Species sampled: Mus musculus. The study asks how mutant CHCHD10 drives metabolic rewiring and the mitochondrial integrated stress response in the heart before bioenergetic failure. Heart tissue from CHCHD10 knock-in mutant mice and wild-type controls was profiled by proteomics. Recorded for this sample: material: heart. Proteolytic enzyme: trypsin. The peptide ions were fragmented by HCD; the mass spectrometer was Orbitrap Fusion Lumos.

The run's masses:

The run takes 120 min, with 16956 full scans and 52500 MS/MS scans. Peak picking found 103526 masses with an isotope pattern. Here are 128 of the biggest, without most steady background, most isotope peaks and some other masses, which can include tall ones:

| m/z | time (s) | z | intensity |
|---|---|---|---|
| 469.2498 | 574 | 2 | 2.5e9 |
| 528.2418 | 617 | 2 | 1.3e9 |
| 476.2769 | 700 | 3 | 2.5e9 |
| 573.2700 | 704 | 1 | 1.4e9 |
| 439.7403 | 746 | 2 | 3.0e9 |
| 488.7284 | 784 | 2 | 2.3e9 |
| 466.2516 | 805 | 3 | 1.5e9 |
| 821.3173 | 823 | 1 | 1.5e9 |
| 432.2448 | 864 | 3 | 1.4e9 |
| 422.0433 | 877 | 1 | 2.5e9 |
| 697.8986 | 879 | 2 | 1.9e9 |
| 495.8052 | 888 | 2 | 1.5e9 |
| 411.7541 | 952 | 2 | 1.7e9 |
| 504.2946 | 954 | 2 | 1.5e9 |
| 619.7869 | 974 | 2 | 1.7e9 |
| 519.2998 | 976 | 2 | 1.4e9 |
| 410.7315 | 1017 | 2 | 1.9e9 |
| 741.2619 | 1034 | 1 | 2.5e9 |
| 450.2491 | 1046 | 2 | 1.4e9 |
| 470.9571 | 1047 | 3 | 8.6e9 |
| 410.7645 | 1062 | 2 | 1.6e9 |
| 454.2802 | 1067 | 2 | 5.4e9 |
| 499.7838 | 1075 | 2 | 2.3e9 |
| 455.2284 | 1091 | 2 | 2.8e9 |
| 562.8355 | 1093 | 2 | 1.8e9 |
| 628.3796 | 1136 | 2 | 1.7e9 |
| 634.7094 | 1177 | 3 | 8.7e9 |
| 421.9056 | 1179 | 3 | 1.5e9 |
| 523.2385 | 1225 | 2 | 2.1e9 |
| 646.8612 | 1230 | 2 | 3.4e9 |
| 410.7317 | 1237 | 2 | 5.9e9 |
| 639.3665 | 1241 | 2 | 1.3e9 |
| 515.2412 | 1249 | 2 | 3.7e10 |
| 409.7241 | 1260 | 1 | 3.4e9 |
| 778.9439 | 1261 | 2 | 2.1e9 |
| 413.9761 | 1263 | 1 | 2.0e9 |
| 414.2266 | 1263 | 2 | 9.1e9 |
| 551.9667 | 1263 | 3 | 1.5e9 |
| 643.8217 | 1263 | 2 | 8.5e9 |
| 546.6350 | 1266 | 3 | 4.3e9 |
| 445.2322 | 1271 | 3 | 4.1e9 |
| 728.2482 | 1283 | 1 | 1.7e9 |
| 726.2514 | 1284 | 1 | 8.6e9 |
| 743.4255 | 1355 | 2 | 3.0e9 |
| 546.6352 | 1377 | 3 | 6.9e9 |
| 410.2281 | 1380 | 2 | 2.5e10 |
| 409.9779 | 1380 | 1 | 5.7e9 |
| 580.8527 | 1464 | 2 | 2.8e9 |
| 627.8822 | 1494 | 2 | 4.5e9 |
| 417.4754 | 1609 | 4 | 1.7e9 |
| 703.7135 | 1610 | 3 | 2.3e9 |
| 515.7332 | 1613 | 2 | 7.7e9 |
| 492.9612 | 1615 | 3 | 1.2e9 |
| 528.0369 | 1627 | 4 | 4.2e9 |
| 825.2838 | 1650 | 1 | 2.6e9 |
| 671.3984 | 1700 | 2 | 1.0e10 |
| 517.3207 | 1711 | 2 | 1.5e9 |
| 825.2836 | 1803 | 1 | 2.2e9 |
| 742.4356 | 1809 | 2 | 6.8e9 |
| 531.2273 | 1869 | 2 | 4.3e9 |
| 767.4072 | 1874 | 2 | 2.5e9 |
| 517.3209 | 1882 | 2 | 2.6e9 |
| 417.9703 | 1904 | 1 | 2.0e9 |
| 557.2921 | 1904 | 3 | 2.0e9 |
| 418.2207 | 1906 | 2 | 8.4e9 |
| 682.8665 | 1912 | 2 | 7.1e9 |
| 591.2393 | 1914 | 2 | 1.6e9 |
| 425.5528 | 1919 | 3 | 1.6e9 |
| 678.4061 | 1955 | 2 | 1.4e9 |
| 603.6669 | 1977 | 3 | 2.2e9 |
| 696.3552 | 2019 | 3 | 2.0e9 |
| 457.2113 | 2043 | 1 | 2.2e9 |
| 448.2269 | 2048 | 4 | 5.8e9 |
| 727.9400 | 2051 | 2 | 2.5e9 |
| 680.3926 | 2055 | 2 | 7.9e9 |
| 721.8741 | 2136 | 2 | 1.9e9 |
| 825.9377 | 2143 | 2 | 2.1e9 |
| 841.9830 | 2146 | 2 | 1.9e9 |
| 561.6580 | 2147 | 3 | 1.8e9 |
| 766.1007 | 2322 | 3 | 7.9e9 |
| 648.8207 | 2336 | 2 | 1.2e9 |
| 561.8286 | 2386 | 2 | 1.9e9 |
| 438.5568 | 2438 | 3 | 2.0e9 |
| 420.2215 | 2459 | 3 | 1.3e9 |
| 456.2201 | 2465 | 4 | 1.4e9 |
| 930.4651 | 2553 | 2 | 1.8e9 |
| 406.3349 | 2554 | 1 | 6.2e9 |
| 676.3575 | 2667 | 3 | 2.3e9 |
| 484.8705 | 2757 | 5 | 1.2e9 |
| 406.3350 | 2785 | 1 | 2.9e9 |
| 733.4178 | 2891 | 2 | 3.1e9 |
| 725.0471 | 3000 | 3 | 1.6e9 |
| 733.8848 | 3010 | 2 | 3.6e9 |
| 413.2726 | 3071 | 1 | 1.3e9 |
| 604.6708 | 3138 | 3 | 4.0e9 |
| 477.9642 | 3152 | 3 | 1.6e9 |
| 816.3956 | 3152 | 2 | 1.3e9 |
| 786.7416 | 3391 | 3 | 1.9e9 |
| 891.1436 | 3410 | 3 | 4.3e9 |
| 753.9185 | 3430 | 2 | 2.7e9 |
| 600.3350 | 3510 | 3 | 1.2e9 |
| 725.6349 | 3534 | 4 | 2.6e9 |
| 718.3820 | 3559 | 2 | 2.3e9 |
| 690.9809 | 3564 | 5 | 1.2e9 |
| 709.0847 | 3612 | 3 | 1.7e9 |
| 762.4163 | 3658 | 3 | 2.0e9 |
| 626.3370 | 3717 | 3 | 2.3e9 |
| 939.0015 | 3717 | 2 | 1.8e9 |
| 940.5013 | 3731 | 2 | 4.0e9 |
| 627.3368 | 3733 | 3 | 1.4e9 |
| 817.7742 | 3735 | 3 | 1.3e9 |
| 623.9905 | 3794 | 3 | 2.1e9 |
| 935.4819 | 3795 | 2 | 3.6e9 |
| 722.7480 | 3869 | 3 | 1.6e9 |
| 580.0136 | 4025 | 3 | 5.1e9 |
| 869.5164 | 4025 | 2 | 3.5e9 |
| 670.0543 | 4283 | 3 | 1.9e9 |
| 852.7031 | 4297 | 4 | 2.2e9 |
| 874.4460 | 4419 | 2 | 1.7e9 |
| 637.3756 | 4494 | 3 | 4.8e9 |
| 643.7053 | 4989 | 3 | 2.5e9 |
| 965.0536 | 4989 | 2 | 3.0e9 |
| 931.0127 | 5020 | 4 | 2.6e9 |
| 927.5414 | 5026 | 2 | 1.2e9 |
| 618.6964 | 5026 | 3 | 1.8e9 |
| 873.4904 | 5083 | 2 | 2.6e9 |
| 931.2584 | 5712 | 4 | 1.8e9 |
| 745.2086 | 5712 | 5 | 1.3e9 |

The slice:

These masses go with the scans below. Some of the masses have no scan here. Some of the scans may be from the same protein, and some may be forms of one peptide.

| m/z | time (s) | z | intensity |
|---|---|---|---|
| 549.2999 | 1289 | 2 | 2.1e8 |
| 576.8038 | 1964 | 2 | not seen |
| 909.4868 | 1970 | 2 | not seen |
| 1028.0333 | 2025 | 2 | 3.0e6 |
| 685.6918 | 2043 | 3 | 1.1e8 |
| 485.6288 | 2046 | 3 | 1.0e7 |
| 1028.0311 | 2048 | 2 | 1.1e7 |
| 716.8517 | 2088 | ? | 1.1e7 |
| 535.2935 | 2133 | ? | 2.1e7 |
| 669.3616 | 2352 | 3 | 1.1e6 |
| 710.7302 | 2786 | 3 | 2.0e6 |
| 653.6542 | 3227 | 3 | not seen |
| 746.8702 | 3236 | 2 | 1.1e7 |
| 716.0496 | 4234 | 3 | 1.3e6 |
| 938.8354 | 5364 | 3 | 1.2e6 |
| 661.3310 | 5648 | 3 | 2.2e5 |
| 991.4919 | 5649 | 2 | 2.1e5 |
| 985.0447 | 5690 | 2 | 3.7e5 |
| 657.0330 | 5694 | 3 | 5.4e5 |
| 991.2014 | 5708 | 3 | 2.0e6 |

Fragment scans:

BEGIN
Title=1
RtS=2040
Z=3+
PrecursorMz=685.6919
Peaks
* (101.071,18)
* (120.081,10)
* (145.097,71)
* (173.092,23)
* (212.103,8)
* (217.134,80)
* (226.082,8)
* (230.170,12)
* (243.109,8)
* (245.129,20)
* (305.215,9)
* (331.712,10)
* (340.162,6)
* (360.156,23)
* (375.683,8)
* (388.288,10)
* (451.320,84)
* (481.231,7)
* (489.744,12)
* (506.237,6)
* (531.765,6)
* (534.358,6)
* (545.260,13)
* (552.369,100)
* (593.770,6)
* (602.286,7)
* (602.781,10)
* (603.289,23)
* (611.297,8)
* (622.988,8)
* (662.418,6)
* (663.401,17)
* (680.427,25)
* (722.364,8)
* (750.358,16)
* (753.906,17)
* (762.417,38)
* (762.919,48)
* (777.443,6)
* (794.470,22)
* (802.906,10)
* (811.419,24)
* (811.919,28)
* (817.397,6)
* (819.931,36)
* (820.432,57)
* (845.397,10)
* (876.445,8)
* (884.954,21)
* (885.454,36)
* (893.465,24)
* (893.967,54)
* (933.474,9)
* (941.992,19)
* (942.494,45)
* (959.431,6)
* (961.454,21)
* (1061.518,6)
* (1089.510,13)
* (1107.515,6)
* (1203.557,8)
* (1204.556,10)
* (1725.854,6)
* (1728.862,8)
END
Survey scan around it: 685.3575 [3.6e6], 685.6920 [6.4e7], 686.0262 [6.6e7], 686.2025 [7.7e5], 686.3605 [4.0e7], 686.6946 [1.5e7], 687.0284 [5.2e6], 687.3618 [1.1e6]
What each peak is: 101.071 [immonium Q] | 120.081 [immonium F] | 145.097 [a2] | 173.092 [b2] | 212.103 [int PN] | 217.134 [int PF-CO] | 243.109 [int NQ] | 245.129 [int PF] | 305.215 [cleaved tag] | 331.712 [y3-H2O++] | 340.162 [int PNQ] | 360.156 [int PFD] | 451.320 [y1] | 506.237 [int FDSR] | 534.358 [y2-H2O] | 552.369 [y2] | 603.289 [int PFDSR] | 662.418 [y3-H2O] | 663.401 [y3-NH3] | 680.427 [y3] | 750.358 [int PFDSRF] | 753.906 [y10-NH3++] | 762.417 [y10++] | 762.919 [y10++ M+1] | 777.443 [y4-NH3] | 794.470 [y4] | 811.419 [y11-NH3++] | 811.919 [y11-NH3++ M+1] | 819.931 [y11++] | 820.432 [y11++ M+1] | 884.954 [y12-NH3++] | 885.454 [y12-NH3++ M+1] | 893.465 [y12++] | 933.474 [y13-NH3++] | 941.992 [y13++]
Candidate: TAPFDSRFPNQNQTK(tmtpro)
Confidence: 0.99

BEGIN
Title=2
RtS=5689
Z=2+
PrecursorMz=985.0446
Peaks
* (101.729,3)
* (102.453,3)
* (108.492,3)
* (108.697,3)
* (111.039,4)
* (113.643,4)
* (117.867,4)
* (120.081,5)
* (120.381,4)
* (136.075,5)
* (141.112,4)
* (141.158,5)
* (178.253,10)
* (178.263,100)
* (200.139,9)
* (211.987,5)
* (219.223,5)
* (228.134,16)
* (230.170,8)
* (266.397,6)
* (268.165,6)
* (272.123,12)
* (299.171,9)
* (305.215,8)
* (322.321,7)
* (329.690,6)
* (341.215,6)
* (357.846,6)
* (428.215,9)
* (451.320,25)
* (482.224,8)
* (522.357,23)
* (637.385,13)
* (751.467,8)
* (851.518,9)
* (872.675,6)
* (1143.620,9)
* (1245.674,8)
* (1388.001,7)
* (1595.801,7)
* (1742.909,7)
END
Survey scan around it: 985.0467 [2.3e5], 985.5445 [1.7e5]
What each peak is: 136.075 [immonium Y] | 200.139 [a2] | 228.134 [b2] | 272.123 [int AEA] | 299.171 [b3] | 305.215 [cleaved tag] | 428.215 [b4] | 451.320 [y1] | 482.224 [b5-NH3] | 522.357 [y2] | 637.385 [y3] | 851.518 [y5] | 1143.620 [y7]
Candidate: NLAEALLTYETLDAK(tmtpro)
Confidence: 0.99

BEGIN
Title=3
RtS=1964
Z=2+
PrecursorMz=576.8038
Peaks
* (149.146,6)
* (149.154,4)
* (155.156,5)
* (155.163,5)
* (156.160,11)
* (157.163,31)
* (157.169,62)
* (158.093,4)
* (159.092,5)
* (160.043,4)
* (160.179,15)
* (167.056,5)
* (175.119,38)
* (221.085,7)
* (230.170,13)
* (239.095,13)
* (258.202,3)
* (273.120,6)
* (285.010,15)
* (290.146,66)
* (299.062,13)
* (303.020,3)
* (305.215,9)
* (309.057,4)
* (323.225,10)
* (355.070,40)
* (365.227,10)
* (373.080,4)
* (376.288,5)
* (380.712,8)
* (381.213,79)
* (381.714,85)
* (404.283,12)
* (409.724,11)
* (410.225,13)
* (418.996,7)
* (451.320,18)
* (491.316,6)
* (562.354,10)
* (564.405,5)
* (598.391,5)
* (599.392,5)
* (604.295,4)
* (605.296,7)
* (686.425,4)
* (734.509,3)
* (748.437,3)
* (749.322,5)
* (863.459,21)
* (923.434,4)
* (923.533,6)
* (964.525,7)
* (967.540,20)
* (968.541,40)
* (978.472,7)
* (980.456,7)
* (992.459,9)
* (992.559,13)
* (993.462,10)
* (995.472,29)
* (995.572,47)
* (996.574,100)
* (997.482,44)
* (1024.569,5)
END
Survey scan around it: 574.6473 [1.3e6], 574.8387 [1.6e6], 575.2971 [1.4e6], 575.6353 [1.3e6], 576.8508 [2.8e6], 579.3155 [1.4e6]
What each peak is: 158.093 [y1-NH3] | 159.092 [immonium W] | 175.119 [y1] | 273.120 [y2-NH3] | 290.146 [y2] | 305.215 [cleaved tag] | 376.288 [a1] | 404.283 [b1] | 491.316 [b2] | 562.354 [b3] | 748.437 [b4] | 749.322 [y6] | 863.459 [b5]
Candidate: (tmtpro)-VSAWDDR
Confidence: 0.99

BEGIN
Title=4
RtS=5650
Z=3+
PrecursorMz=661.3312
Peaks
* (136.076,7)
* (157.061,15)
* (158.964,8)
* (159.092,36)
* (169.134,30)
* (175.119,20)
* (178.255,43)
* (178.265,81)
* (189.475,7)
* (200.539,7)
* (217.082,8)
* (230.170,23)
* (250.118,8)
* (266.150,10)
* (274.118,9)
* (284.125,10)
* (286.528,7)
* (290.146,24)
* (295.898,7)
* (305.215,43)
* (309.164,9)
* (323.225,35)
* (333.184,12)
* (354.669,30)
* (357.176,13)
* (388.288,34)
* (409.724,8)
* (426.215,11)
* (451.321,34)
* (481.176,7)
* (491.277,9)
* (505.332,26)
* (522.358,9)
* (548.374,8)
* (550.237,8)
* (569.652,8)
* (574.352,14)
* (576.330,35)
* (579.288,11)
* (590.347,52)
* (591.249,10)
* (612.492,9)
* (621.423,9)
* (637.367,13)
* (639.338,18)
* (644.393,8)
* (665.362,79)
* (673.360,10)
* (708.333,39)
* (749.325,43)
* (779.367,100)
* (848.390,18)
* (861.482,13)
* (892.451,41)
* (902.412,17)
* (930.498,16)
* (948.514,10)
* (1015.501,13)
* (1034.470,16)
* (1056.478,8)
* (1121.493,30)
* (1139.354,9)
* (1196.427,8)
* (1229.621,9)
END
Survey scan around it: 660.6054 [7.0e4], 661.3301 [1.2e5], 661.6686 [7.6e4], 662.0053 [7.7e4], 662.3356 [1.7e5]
Against scan 3, the neutral mass is about 829.38 Da heavier. Shared peaks include that scan's y1, y2 and y6.
What each peak is: 159.092 [immonium W] | 175.119 [y1] | 290.146 [y2] | 305.215 [cleaved tag] | 505.332 [b2] | 591.249 [y4] | 637.367 [a3] | 665.362 [b3] | 749.325 [y6] | 848.390 [y7] | 861.482 [b5] | 930.498 [b6-H2O] | 948.514 [b6] | 1034.470 [y8] | 1121.493 [y9]
Candidate: (tmtpro)-SLC(cam)PVSWVSAWDDR
Confidence: 0.99

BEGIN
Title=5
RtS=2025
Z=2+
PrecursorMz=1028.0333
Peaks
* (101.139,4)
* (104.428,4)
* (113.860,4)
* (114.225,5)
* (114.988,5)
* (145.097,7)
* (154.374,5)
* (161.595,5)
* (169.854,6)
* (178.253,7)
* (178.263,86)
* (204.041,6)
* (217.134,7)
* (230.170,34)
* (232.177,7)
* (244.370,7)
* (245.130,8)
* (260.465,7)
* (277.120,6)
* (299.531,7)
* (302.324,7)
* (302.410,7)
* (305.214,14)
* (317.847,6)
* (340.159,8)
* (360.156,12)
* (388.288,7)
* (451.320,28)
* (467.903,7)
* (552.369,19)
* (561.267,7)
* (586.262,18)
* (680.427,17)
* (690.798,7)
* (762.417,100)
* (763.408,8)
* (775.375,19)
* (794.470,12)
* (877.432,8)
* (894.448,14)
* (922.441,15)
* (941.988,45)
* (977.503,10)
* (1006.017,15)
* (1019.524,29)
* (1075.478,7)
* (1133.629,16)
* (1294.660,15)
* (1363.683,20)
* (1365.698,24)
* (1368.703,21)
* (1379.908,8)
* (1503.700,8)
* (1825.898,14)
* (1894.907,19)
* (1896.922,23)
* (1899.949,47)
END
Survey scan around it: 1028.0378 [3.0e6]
The same neutral mass as scan 1, in a different charge state and at about the same time. Shared peaks include that scan's y1, y2, y3, y4, y10++ and y13++.
What each peak is: 145.097 [a2] | 305.214 [cleaved tag] | 360.156 [int PFD] | 451.320 [y1] | 552.369 [y2] | 680.427 [y3] | 762.417 [y10++] | 775.375 [b7] | 794.470 [y4] | 894.448 [a8] | 922.441 [b8] | 941.988 [y13++] | 977.503 [y14++] | 1019.524 [p-NH3++] | 1133.629 [y7] | 1503.700 [b13]
Candidate: TAPFDSRFPNQNQTK(tmtpro)
Confidence: 0.99

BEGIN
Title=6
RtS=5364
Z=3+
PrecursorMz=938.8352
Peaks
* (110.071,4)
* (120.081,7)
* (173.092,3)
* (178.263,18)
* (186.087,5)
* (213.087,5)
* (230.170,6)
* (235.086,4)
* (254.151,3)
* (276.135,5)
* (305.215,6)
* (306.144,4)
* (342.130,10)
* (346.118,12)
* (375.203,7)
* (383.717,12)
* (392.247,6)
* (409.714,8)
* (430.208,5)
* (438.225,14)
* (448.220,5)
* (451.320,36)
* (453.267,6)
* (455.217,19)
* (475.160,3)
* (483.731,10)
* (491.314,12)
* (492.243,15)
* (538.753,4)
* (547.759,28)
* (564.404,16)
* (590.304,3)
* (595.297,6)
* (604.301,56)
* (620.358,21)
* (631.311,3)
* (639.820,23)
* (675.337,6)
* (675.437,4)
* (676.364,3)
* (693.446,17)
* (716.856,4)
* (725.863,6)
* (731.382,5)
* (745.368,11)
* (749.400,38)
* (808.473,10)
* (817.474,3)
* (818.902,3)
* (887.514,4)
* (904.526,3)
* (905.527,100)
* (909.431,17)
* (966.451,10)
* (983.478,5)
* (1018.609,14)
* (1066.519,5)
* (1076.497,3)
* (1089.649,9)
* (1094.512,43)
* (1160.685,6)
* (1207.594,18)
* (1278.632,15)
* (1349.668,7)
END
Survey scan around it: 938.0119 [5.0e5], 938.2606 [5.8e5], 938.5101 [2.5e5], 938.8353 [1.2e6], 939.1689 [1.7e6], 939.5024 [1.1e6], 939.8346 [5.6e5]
What each peak is: 120.081 [immonium F] | 173.092 [int AT] | 186.087 [int GQ] | 213.087 [int PD] | 276.135 [int GFA] | 305.215 [cleaved tag] | 306.144 [int TGF] | 342.130 [int PDE] | 346.118 [int C(cam)GQ] | 392.247 [b1] | 451.320 [y1] | 453.267 [y5++] | 475.160 [int EC(cam)GQ] | 491.314 [b2] | 564.404 [y2] | 620.358 [b3] | 675.437 [y3-H2O] | 693.446 [y3] | 731.382 [b4-H2O] | 749.400 [b4] | 808.473 [y4] | 887.514 [y5-H2O] | 905.527 [y5] | 909.431 [b5] | 966.451 [b6] | 1018.609 [y6] | 1066.519 [a7] | 1076.497 [b7-H2O] | 1089.649 [y7] | 1094.512 [b7] | 1160.685 [y8] | 1207.594 [b8] | 1278.632 [b9] | 1349.668 [b10]
Candidate: (tmtpro)-SVEEC(cam)GQLAATGFAALPDELK(tmtpro)
Confidence: 0.99

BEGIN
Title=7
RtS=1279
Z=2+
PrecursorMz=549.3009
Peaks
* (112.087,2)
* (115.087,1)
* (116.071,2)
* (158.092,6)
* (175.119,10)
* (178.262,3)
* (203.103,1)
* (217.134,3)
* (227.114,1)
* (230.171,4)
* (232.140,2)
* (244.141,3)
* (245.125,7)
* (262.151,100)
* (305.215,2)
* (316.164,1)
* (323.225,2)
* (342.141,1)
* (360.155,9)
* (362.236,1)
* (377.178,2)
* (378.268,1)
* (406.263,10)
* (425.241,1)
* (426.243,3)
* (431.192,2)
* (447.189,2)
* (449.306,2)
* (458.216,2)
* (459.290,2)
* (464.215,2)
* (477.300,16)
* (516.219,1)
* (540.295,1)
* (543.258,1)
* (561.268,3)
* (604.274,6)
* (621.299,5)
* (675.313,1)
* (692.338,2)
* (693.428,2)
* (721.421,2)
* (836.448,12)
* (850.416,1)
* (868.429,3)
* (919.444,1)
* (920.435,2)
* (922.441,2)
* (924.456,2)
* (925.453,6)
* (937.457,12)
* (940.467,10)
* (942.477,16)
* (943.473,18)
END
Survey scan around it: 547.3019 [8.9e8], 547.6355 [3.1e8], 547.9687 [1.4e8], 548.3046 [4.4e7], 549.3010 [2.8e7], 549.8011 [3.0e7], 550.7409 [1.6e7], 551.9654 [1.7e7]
What each peak is: 112.087 [immonium R-NH3] | 158.092 [y1-NH3] | 175.119 [y1] | 244.141 [y2-H2O] | 245.125 [y2-NH3] | 262.151 [y2] | 305.215 [cleaved tag] | 316.164 [int APF] | 360.155 [y3-NH3] | 377.178 [y3] | 378.268 [a1] | 406.263 [b1] | 431.192 [int APFD] | 447.189 [int PFDS] | 449.306 [a2] | 459.290 [b2-H2O] | 477.300 [b2] | 540.295 [p-H2O++] | 604.274 [y5-NH3] | 621.299 [y5] | 675.313 [y6-NH3] | 692.338 [y6] | 693.428 [a4] | 721.421 [b4] | 836.448 [b5]
Candidate: (tmtpro)-TAPFDSR
Confidence: 0.99

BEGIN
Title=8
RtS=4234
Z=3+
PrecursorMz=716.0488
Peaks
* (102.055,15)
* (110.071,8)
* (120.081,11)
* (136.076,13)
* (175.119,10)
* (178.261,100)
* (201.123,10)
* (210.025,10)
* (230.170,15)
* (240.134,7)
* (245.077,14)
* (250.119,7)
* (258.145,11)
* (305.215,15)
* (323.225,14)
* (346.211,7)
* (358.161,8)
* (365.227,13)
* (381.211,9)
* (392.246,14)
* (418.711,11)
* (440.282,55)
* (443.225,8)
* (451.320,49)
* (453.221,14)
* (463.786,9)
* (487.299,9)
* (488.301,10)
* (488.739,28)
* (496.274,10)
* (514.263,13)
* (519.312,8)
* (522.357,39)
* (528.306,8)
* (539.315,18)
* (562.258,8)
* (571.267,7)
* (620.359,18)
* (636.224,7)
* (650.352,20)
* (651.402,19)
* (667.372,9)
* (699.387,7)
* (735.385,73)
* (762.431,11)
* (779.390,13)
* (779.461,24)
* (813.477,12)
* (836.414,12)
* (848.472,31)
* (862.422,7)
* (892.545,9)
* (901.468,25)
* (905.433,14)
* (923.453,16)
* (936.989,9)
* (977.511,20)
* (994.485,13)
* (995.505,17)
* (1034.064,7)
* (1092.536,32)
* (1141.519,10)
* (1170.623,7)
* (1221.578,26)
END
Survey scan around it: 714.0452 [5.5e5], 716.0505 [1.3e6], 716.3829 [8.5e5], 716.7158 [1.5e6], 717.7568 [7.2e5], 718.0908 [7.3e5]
What each peak is: 102.055 [immonium E] | 305.215 [cleaved tag] | 392.246 [a1] | 451.320 [y1] | 519.312 [b2] | 522.357 [y2] | 650.352 [b3] | 651.402 [y3] | 762.431 [y4-NH3] | 779.390 [b4] | 779.461 [y4] | 836.414 [b5] | 892.545 [y5] | 905.433 [b6-H2O] | 923.453 [b6] | 994.485 [b7] | 1141.519 [b8]
Candidate: (tmtpro)-DVMEGSAM(ox)LIQEAK(tmtpro)
Confidence: 0.99

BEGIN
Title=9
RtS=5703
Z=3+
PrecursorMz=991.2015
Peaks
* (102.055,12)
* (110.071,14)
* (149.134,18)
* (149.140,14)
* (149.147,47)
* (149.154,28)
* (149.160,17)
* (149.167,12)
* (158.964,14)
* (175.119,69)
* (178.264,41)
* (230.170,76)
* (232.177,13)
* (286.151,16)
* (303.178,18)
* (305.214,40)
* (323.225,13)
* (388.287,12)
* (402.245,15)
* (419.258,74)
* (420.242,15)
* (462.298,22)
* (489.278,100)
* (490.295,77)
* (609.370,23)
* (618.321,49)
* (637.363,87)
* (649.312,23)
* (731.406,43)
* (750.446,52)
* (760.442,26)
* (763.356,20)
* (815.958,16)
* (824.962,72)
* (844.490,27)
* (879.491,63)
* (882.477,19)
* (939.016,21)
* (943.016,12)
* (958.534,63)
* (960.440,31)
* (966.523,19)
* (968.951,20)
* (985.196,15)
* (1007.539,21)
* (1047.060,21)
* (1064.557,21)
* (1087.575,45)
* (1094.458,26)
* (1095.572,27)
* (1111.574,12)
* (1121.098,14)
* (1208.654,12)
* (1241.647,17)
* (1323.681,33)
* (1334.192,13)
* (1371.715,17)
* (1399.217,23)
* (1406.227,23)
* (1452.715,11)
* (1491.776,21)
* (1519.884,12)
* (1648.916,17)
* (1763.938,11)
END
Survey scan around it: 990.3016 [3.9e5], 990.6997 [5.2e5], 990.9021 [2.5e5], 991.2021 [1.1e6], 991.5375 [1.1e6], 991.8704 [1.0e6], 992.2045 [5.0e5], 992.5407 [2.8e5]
What each peak is: 102.055 [immonium E] | 175.119 [y1] | 286.151 [y2-NH3] | 303.178 [y2] | 305.214 [cleaved tag] | 402.245 [y3] | 419.258 [b1] | 462.298 [a2] | 489.278 [y4] | 490.295 [b2] | 609.370 [a3] | 618.321 [y5] | 637.363 [b3] | 731.406 [y6] | 750.446 [b4] | 760.442 [y10++] | 815.958 [y11-H2O++] | 824.962 [y11++] | 844.490 [y7] | 879.491 [b5] | 882.477 [y12++] | 939.016 [y13++] | 943.016 [b11++] | 958.534 [y8] | 966.523 [b6] | 985.196 [p-H2O+++] | 1007.539 [b12++] | 1047.060 [y15++] | 1064.557 [b13++] | 1087.575 [y9] | 1095.572 [b7] | 1111.574 [y16++] | 1121.098 [b14++] | 1208.654 [b8] | 1241.647 [y18++] | 1323.681 [b9] | 1452.715 [b10] | 1519.884 [y10] | 1648.916 [y11] | 1763.938 [y12]
Candidate: (tmtpro)-NAFLESELDEK(tmtpro)ENLLESVQR
Confidence: 0.99

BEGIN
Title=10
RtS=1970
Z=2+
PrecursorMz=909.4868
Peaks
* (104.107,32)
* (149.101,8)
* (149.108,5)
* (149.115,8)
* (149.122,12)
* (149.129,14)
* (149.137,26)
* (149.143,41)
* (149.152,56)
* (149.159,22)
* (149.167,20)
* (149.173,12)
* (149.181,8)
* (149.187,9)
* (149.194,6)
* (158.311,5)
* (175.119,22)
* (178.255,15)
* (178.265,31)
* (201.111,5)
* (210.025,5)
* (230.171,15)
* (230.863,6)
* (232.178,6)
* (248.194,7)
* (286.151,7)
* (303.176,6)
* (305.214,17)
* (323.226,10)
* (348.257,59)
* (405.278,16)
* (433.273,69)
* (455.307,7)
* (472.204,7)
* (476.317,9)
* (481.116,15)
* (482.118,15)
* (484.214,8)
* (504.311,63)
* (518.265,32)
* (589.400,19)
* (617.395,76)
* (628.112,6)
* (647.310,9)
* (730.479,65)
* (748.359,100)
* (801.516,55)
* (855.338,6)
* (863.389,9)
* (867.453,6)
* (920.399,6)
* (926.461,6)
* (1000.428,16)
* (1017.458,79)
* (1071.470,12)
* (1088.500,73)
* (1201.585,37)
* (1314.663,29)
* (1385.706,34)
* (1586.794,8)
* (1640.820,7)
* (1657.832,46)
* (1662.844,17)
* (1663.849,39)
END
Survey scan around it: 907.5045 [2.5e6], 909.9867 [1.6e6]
What each peak is: 175.119 [y1] | 286.151 [y2-NH3] | 303.176 [y2] | 305.214 [cleaved tag] | 405.278 [a1] | 433.273 [b1] | 476.317 [a2] | 504.311 [b2] | 518.265 [y4] | 589.400 [a3] | 617.395 [b3] | 647.310 [y5] | 730.479 [b4] | 748.359 [y6] | 801.516 [b5] | 863.389 [y7] | 920.399 [y8] | 1000.428 [y9-NH3] | 1017.458 [y9] | 1071.470 [y10-NH3] | 1088.500 [y10] | 1201.585 [y11] | 1314.663 [y12] | 1385.706 [y13]
Candidate: (tmtpro)-QALIAPGDTESQQR
Confidence: 0.99

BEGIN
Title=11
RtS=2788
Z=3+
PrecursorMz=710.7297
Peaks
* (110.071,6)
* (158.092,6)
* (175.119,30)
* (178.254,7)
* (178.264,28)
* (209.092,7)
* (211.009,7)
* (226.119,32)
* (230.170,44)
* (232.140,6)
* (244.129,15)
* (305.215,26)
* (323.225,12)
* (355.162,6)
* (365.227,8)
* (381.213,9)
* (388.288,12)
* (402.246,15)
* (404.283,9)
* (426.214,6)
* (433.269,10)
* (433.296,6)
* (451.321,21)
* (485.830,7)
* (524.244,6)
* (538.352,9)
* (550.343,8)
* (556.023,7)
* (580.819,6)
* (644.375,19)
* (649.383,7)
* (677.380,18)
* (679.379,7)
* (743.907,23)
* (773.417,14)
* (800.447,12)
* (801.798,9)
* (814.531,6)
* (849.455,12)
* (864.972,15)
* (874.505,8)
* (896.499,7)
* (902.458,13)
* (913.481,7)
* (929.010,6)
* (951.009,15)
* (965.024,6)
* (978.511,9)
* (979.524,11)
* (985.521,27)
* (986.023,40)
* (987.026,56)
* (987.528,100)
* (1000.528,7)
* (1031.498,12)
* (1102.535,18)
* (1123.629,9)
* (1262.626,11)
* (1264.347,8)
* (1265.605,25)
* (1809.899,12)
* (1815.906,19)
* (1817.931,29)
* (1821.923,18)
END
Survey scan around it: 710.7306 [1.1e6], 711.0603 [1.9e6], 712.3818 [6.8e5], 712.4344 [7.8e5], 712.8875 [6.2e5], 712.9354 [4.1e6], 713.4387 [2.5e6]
What each peak is: 158.092 [y1-NH3] | 175.119 [y1] | 305.215 [cleaved tag] | 402.246 [y3] | 433.269 [b1] | 433.296 [b2++] | 550.343 [b4++] | 644.375 [y5] | 679.379 [b6++] | 743.907 [b7++] | 773.417 [y6] | 800.447 [b8++] | 849.455 [y11++] | 864.972 [b9++] | 902.458 [y7] | 929.010 [b10++] | 1031.498 [y8] | 1102.535 [y9] | 1265.605 [y10]
Candidate: (tmtpro)-QK(tmtpro)YAEEELEQVR
Confidence: 0.99

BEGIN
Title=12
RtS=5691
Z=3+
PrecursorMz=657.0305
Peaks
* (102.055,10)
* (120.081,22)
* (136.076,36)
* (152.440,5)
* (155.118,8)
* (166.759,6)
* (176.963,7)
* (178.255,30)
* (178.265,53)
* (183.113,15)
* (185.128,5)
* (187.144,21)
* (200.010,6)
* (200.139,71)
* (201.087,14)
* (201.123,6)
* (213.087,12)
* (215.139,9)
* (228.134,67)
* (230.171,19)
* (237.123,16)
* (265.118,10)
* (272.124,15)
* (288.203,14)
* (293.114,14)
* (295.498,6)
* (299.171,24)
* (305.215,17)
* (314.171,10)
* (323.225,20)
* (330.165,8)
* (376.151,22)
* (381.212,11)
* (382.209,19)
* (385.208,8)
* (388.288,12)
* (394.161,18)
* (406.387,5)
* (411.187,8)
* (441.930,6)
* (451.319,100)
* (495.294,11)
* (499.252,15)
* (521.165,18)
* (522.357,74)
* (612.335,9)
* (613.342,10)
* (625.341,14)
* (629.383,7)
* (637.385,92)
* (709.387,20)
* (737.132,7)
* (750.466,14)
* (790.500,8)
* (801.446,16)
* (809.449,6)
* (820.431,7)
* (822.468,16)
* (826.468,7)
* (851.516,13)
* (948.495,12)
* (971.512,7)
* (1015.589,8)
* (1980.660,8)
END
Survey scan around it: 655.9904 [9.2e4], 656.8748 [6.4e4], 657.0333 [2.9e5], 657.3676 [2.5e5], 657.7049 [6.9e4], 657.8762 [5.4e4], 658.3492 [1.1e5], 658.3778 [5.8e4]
The same neutral mass as scan 2, in a different charge state and at about the same time. The peaks in common include scan 2's b2, b3, y1, y2, y3 and y5.
What each peak is: 102.055 [immonium E] | 136.076 [immonium Y] | 185.128 [int LA] | 187.144 [int LT-CO] | 200.139 [a2] | 201.087 [int AE] | 215.139 [int LT] | 228.134 [b2] | 237.123 [int TY-CO] | 265.118 [int TY] | 272.124 [int AEA] | 293.114 [int YE] | 299.171 [b3] | 305.215 [cleaved tag] | 314.171 [int LAE] | 330.165 [int TLD] | 376.151 [int TYE-H2O] | 385.208 [int LAEA] | 394.161 [int TYE] | 411.187 [b4-NH3] | 451.319 [y1] | 499.252 [b5] | 522.357 [y2] | 612.335 [b6] | 637.385 [y3] | 750.466 [y4] | 826.468 [b8] | 851.516 [y5] | 971.512 [b9-H2O]
Candidate: NLAEALLTYETLDAK(tmtpro)
Confidence: 0.99

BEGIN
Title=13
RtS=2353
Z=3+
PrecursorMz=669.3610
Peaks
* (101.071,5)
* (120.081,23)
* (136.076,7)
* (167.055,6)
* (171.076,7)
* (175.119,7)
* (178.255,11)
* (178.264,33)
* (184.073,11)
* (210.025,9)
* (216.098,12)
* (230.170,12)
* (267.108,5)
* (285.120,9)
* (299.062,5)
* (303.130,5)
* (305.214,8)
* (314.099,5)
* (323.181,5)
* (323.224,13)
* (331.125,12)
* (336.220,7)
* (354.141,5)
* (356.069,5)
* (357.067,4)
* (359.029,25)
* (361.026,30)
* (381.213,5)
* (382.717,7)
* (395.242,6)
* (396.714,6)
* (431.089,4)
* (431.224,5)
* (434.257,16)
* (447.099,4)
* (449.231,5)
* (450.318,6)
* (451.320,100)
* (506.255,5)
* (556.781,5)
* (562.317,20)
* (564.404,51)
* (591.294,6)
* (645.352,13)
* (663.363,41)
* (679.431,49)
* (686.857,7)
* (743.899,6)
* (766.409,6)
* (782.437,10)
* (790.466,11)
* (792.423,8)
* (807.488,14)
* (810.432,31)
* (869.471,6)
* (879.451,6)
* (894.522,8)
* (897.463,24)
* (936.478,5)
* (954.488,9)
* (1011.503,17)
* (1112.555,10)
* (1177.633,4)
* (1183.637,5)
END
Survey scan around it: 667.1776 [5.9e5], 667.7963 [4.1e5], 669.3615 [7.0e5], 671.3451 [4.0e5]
What each peak is: 101.071 [immonium Q] | 120.081 [immonium F] | 216.098 [int SQ] | 303.130 [int SGGT] | 305.214 [cleaved tag] | 331.125 [int SQD] | 395.242 [y4-H2O++] | 434.257 [b1] | 451.320 [y1] | 562.317 [b2] | 564.404 [y2] | 645.352 [b3-H2O] | 663.363 [b3] | 679.431 [y3] | 782.437 [a4] | 790.466 [y4-NH3] | 792.423 [b4-H2O] | 807.488 [y4] | 810.432 [b4] | 869.471 [a5] | 879.451 [b5-H2O] | 894.522 [y5] | 897.463 [b5] | 936.478 [b6-H2O] | 954.488 [b6] | 1011.503 [b7] | 1112.555 [b8]
Candidate: (tmtpro)-EQTFSGGTSQDIK(tmtpro)
Confidence: 0.99

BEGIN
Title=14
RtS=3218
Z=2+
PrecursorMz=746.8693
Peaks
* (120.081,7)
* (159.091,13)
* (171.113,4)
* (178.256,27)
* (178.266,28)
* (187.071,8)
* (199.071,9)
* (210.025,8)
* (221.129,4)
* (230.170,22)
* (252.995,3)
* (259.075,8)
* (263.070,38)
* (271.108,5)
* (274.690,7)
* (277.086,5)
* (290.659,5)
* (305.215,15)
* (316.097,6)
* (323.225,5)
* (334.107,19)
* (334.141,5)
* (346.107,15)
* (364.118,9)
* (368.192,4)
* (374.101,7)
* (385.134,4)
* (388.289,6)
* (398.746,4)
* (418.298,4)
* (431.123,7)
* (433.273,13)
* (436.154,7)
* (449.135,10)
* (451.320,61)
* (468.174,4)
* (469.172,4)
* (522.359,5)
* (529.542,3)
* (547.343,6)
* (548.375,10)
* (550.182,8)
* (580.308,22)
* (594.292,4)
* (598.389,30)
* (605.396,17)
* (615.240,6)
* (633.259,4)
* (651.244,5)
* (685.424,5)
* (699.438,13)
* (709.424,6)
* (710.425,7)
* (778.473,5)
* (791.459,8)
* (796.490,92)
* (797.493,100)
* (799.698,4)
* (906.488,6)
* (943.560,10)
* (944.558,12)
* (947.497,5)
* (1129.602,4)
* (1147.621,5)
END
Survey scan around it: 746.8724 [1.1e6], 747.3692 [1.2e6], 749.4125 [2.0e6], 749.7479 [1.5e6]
What each peak is: 120.081 [immonium F] | 187.071 [b2] | 305.215 [cleaved tag] | 316.097 [b3-H2O] | 334.107 [b3] | 346.107 [int M(ox)DT-H2O] | 364.118 [int M(ox)DT] | 385.134 [b4-CH4SO] | 431.123 [b4-H2O] | 449.135 [b4] | 451.320 [y1] | 550.182 [b5] | 598.389 [y2] | 699.438 [y3] | 778.473 [y4-H2O] | 796.490 [y4] | 943.560 [y5]
Candidate: GEM(ox)DTFPTFK(tmtpro)
Confidence: 0.99

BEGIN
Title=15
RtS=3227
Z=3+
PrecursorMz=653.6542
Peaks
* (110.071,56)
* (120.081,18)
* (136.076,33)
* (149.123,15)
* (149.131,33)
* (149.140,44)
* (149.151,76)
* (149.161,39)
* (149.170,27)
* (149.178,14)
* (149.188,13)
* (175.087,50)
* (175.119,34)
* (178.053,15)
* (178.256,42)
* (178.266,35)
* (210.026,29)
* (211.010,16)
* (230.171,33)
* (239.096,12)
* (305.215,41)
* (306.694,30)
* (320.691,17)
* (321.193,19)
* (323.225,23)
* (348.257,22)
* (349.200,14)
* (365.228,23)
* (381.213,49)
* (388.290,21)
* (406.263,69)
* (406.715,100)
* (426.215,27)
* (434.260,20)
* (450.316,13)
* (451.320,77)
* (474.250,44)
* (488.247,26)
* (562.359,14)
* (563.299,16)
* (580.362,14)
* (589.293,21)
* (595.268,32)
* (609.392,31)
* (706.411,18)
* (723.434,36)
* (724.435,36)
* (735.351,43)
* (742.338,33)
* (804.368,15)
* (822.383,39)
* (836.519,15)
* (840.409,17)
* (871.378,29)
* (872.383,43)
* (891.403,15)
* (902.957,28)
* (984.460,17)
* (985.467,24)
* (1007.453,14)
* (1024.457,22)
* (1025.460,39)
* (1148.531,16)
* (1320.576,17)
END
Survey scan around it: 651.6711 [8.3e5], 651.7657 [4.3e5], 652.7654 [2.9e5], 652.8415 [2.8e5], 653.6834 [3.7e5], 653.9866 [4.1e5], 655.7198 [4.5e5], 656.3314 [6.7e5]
What each peak is: 110.071 [immonium H] | 120.081 [immonium F] | 136.076 [immonium Y] | 175.119 [y1] | 305.215 [cleaved tag] | 320.691 [b3++] | 349.200 [b4++] | 406.263 [b1] | 406.715 [b5++] | 488.247 [b6++] | 595.268 [y4] | 742.338 [y5] | 871.378 [y6] | 984.460 [y7]
Candidate: (tmtpro)-TPHGDYIEFPC(cam)YR
Confidence: 0.99

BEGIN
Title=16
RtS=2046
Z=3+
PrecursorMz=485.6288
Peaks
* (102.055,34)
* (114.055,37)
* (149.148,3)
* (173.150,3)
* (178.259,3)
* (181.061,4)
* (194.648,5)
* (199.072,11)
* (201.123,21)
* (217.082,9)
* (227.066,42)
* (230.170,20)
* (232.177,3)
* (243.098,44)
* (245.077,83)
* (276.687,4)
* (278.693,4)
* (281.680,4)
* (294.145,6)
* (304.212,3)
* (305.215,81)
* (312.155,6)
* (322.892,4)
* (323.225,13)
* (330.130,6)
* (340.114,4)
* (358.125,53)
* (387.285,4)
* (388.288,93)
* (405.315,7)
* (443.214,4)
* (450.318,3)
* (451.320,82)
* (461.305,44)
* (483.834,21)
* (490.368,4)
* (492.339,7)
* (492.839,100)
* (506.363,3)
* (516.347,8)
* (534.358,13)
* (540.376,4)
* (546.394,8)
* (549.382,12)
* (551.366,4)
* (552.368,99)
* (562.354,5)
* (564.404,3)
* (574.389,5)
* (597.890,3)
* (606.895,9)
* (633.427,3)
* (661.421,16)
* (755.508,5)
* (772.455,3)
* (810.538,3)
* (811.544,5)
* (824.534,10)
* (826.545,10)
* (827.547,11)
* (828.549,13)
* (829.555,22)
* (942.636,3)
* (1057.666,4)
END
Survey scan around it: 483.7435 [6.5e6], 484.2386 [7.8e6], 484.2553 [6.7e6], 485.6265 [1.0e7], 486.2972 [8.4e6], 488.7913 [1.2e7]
What each peak is: 102.055 [immonium E] | 114.055 [b1] | 217.082 [int ED-CO] | 227.066 [int ED-H2O] | 243.098 [b2] | 245.077 [int ED] | 276.687 [y2++] | 305.215 [cleaved tag] | 330.130 [a3] | 340.114 [b3-H2O] | 358.125 [b3] | 451.320 [y1] | 483.834 [y3-H2O++] | 492.839 [y3++] | 534.358 [y2-H2O] | 540.376 [y4-H2O++] | 546.394 [int IK(tmtpro)] | 549.382 [y4++] | 552.368 [y2] | 597.890 [y5-H2O++] | 606.895 [y5++] | 661.421 [int DIK(tmtpro)]
Candidate: (ac)-AEDIK(tmtpro)TK(tmtpro)
Confidence: 0.99

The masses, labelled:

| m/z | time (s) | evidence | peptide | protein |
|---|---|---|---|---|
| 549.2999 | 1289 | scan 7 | (tmtpro)-TAPFDSR | Cox6b1 |
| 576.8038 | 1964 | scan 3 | (tmtpro)-VSAWDDR | Cox6b1 |
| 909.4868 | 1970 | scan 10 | (tmtpro)-QALIAPGDTESQQR | Tln2 |
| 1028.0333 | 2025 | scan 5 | TAPFDSRFPNQNQTK(tmtpro) | Cox6b1 |
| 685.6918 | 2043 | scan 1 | TAPFDSRFPNQNQTK(tmtpro) | Cox6b1 |
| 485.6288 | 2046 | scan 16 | (ac)-AEDIK(tmtpro)TK(tmtpro) | Cox6b1 |
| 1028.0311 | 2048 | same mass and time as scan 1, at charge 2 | TAPFDSRFPNQNQTK(tmtpro) | Cox6b1 |
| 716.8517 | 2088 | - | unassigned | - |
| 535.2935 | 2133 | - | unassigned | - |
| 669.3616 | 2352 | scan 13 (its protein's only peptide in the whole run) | (tmtpro)-EQTFSGGTSQDIK(tmtpro) | Thrap3 (rests on one peptide) |
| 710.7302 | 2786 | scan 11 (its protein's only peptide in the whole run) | (tmtpro)-QK(tmtpro)YAEEELEQVR | Stim1 (rests on one peptide) |
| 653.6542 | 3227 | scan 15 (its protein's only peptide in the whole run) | (tmtpro)-TPHGDYIEFPC(cam)YR | Alox5 (rests on one peptide) |
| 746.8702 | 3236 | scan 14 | GEM(ox)DTFPTFK(tmtpro) | Atp5pf |
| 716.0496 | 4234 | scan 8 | (tmtpro)-DVMEGSAM(ox)LIQEAK(tmtpro) | Tln2 |
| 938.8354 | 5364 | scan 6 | (tmtpro)-SVEEC(cam)GQLAATGFAALPDELK(tmtpro) | Plin4 |
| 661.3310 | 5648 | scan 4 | (tmtpro)-SLC(cam)PVSWVSAWDDR | Cox6b1 |
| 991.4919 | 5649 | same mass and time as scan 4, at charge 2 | (tmtpro)-SLC(cam)PVSWVSAWDDR | Cox6b1 |
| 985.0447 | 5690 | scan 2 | NLAEALLTYETLDAK(tmtpro) | Yme1l1 |
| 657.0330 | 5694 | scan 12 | NLAEALLTYETLDAK(tmtpro) | Yme1l1 |
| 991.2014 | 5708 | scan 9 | (tmtpro)-NAFLESELDEK(tmtpro)ENLLESVQR | Nde1 |

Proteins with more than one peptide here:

- Scans 1, 3, 4, 5, 7 and 16: 5 peptides of Cytochrome c oxidase subunit 6B1 (Cox6b1, P56391). These scans cover residues 2-8, 14-28 and 63-76 of its 86 residues.
- Scans 8 and 10: 2 peptides of Talin-2 (Tln2, Q71LX4). These scans cover residues 1160-1187 of its 2375 residues.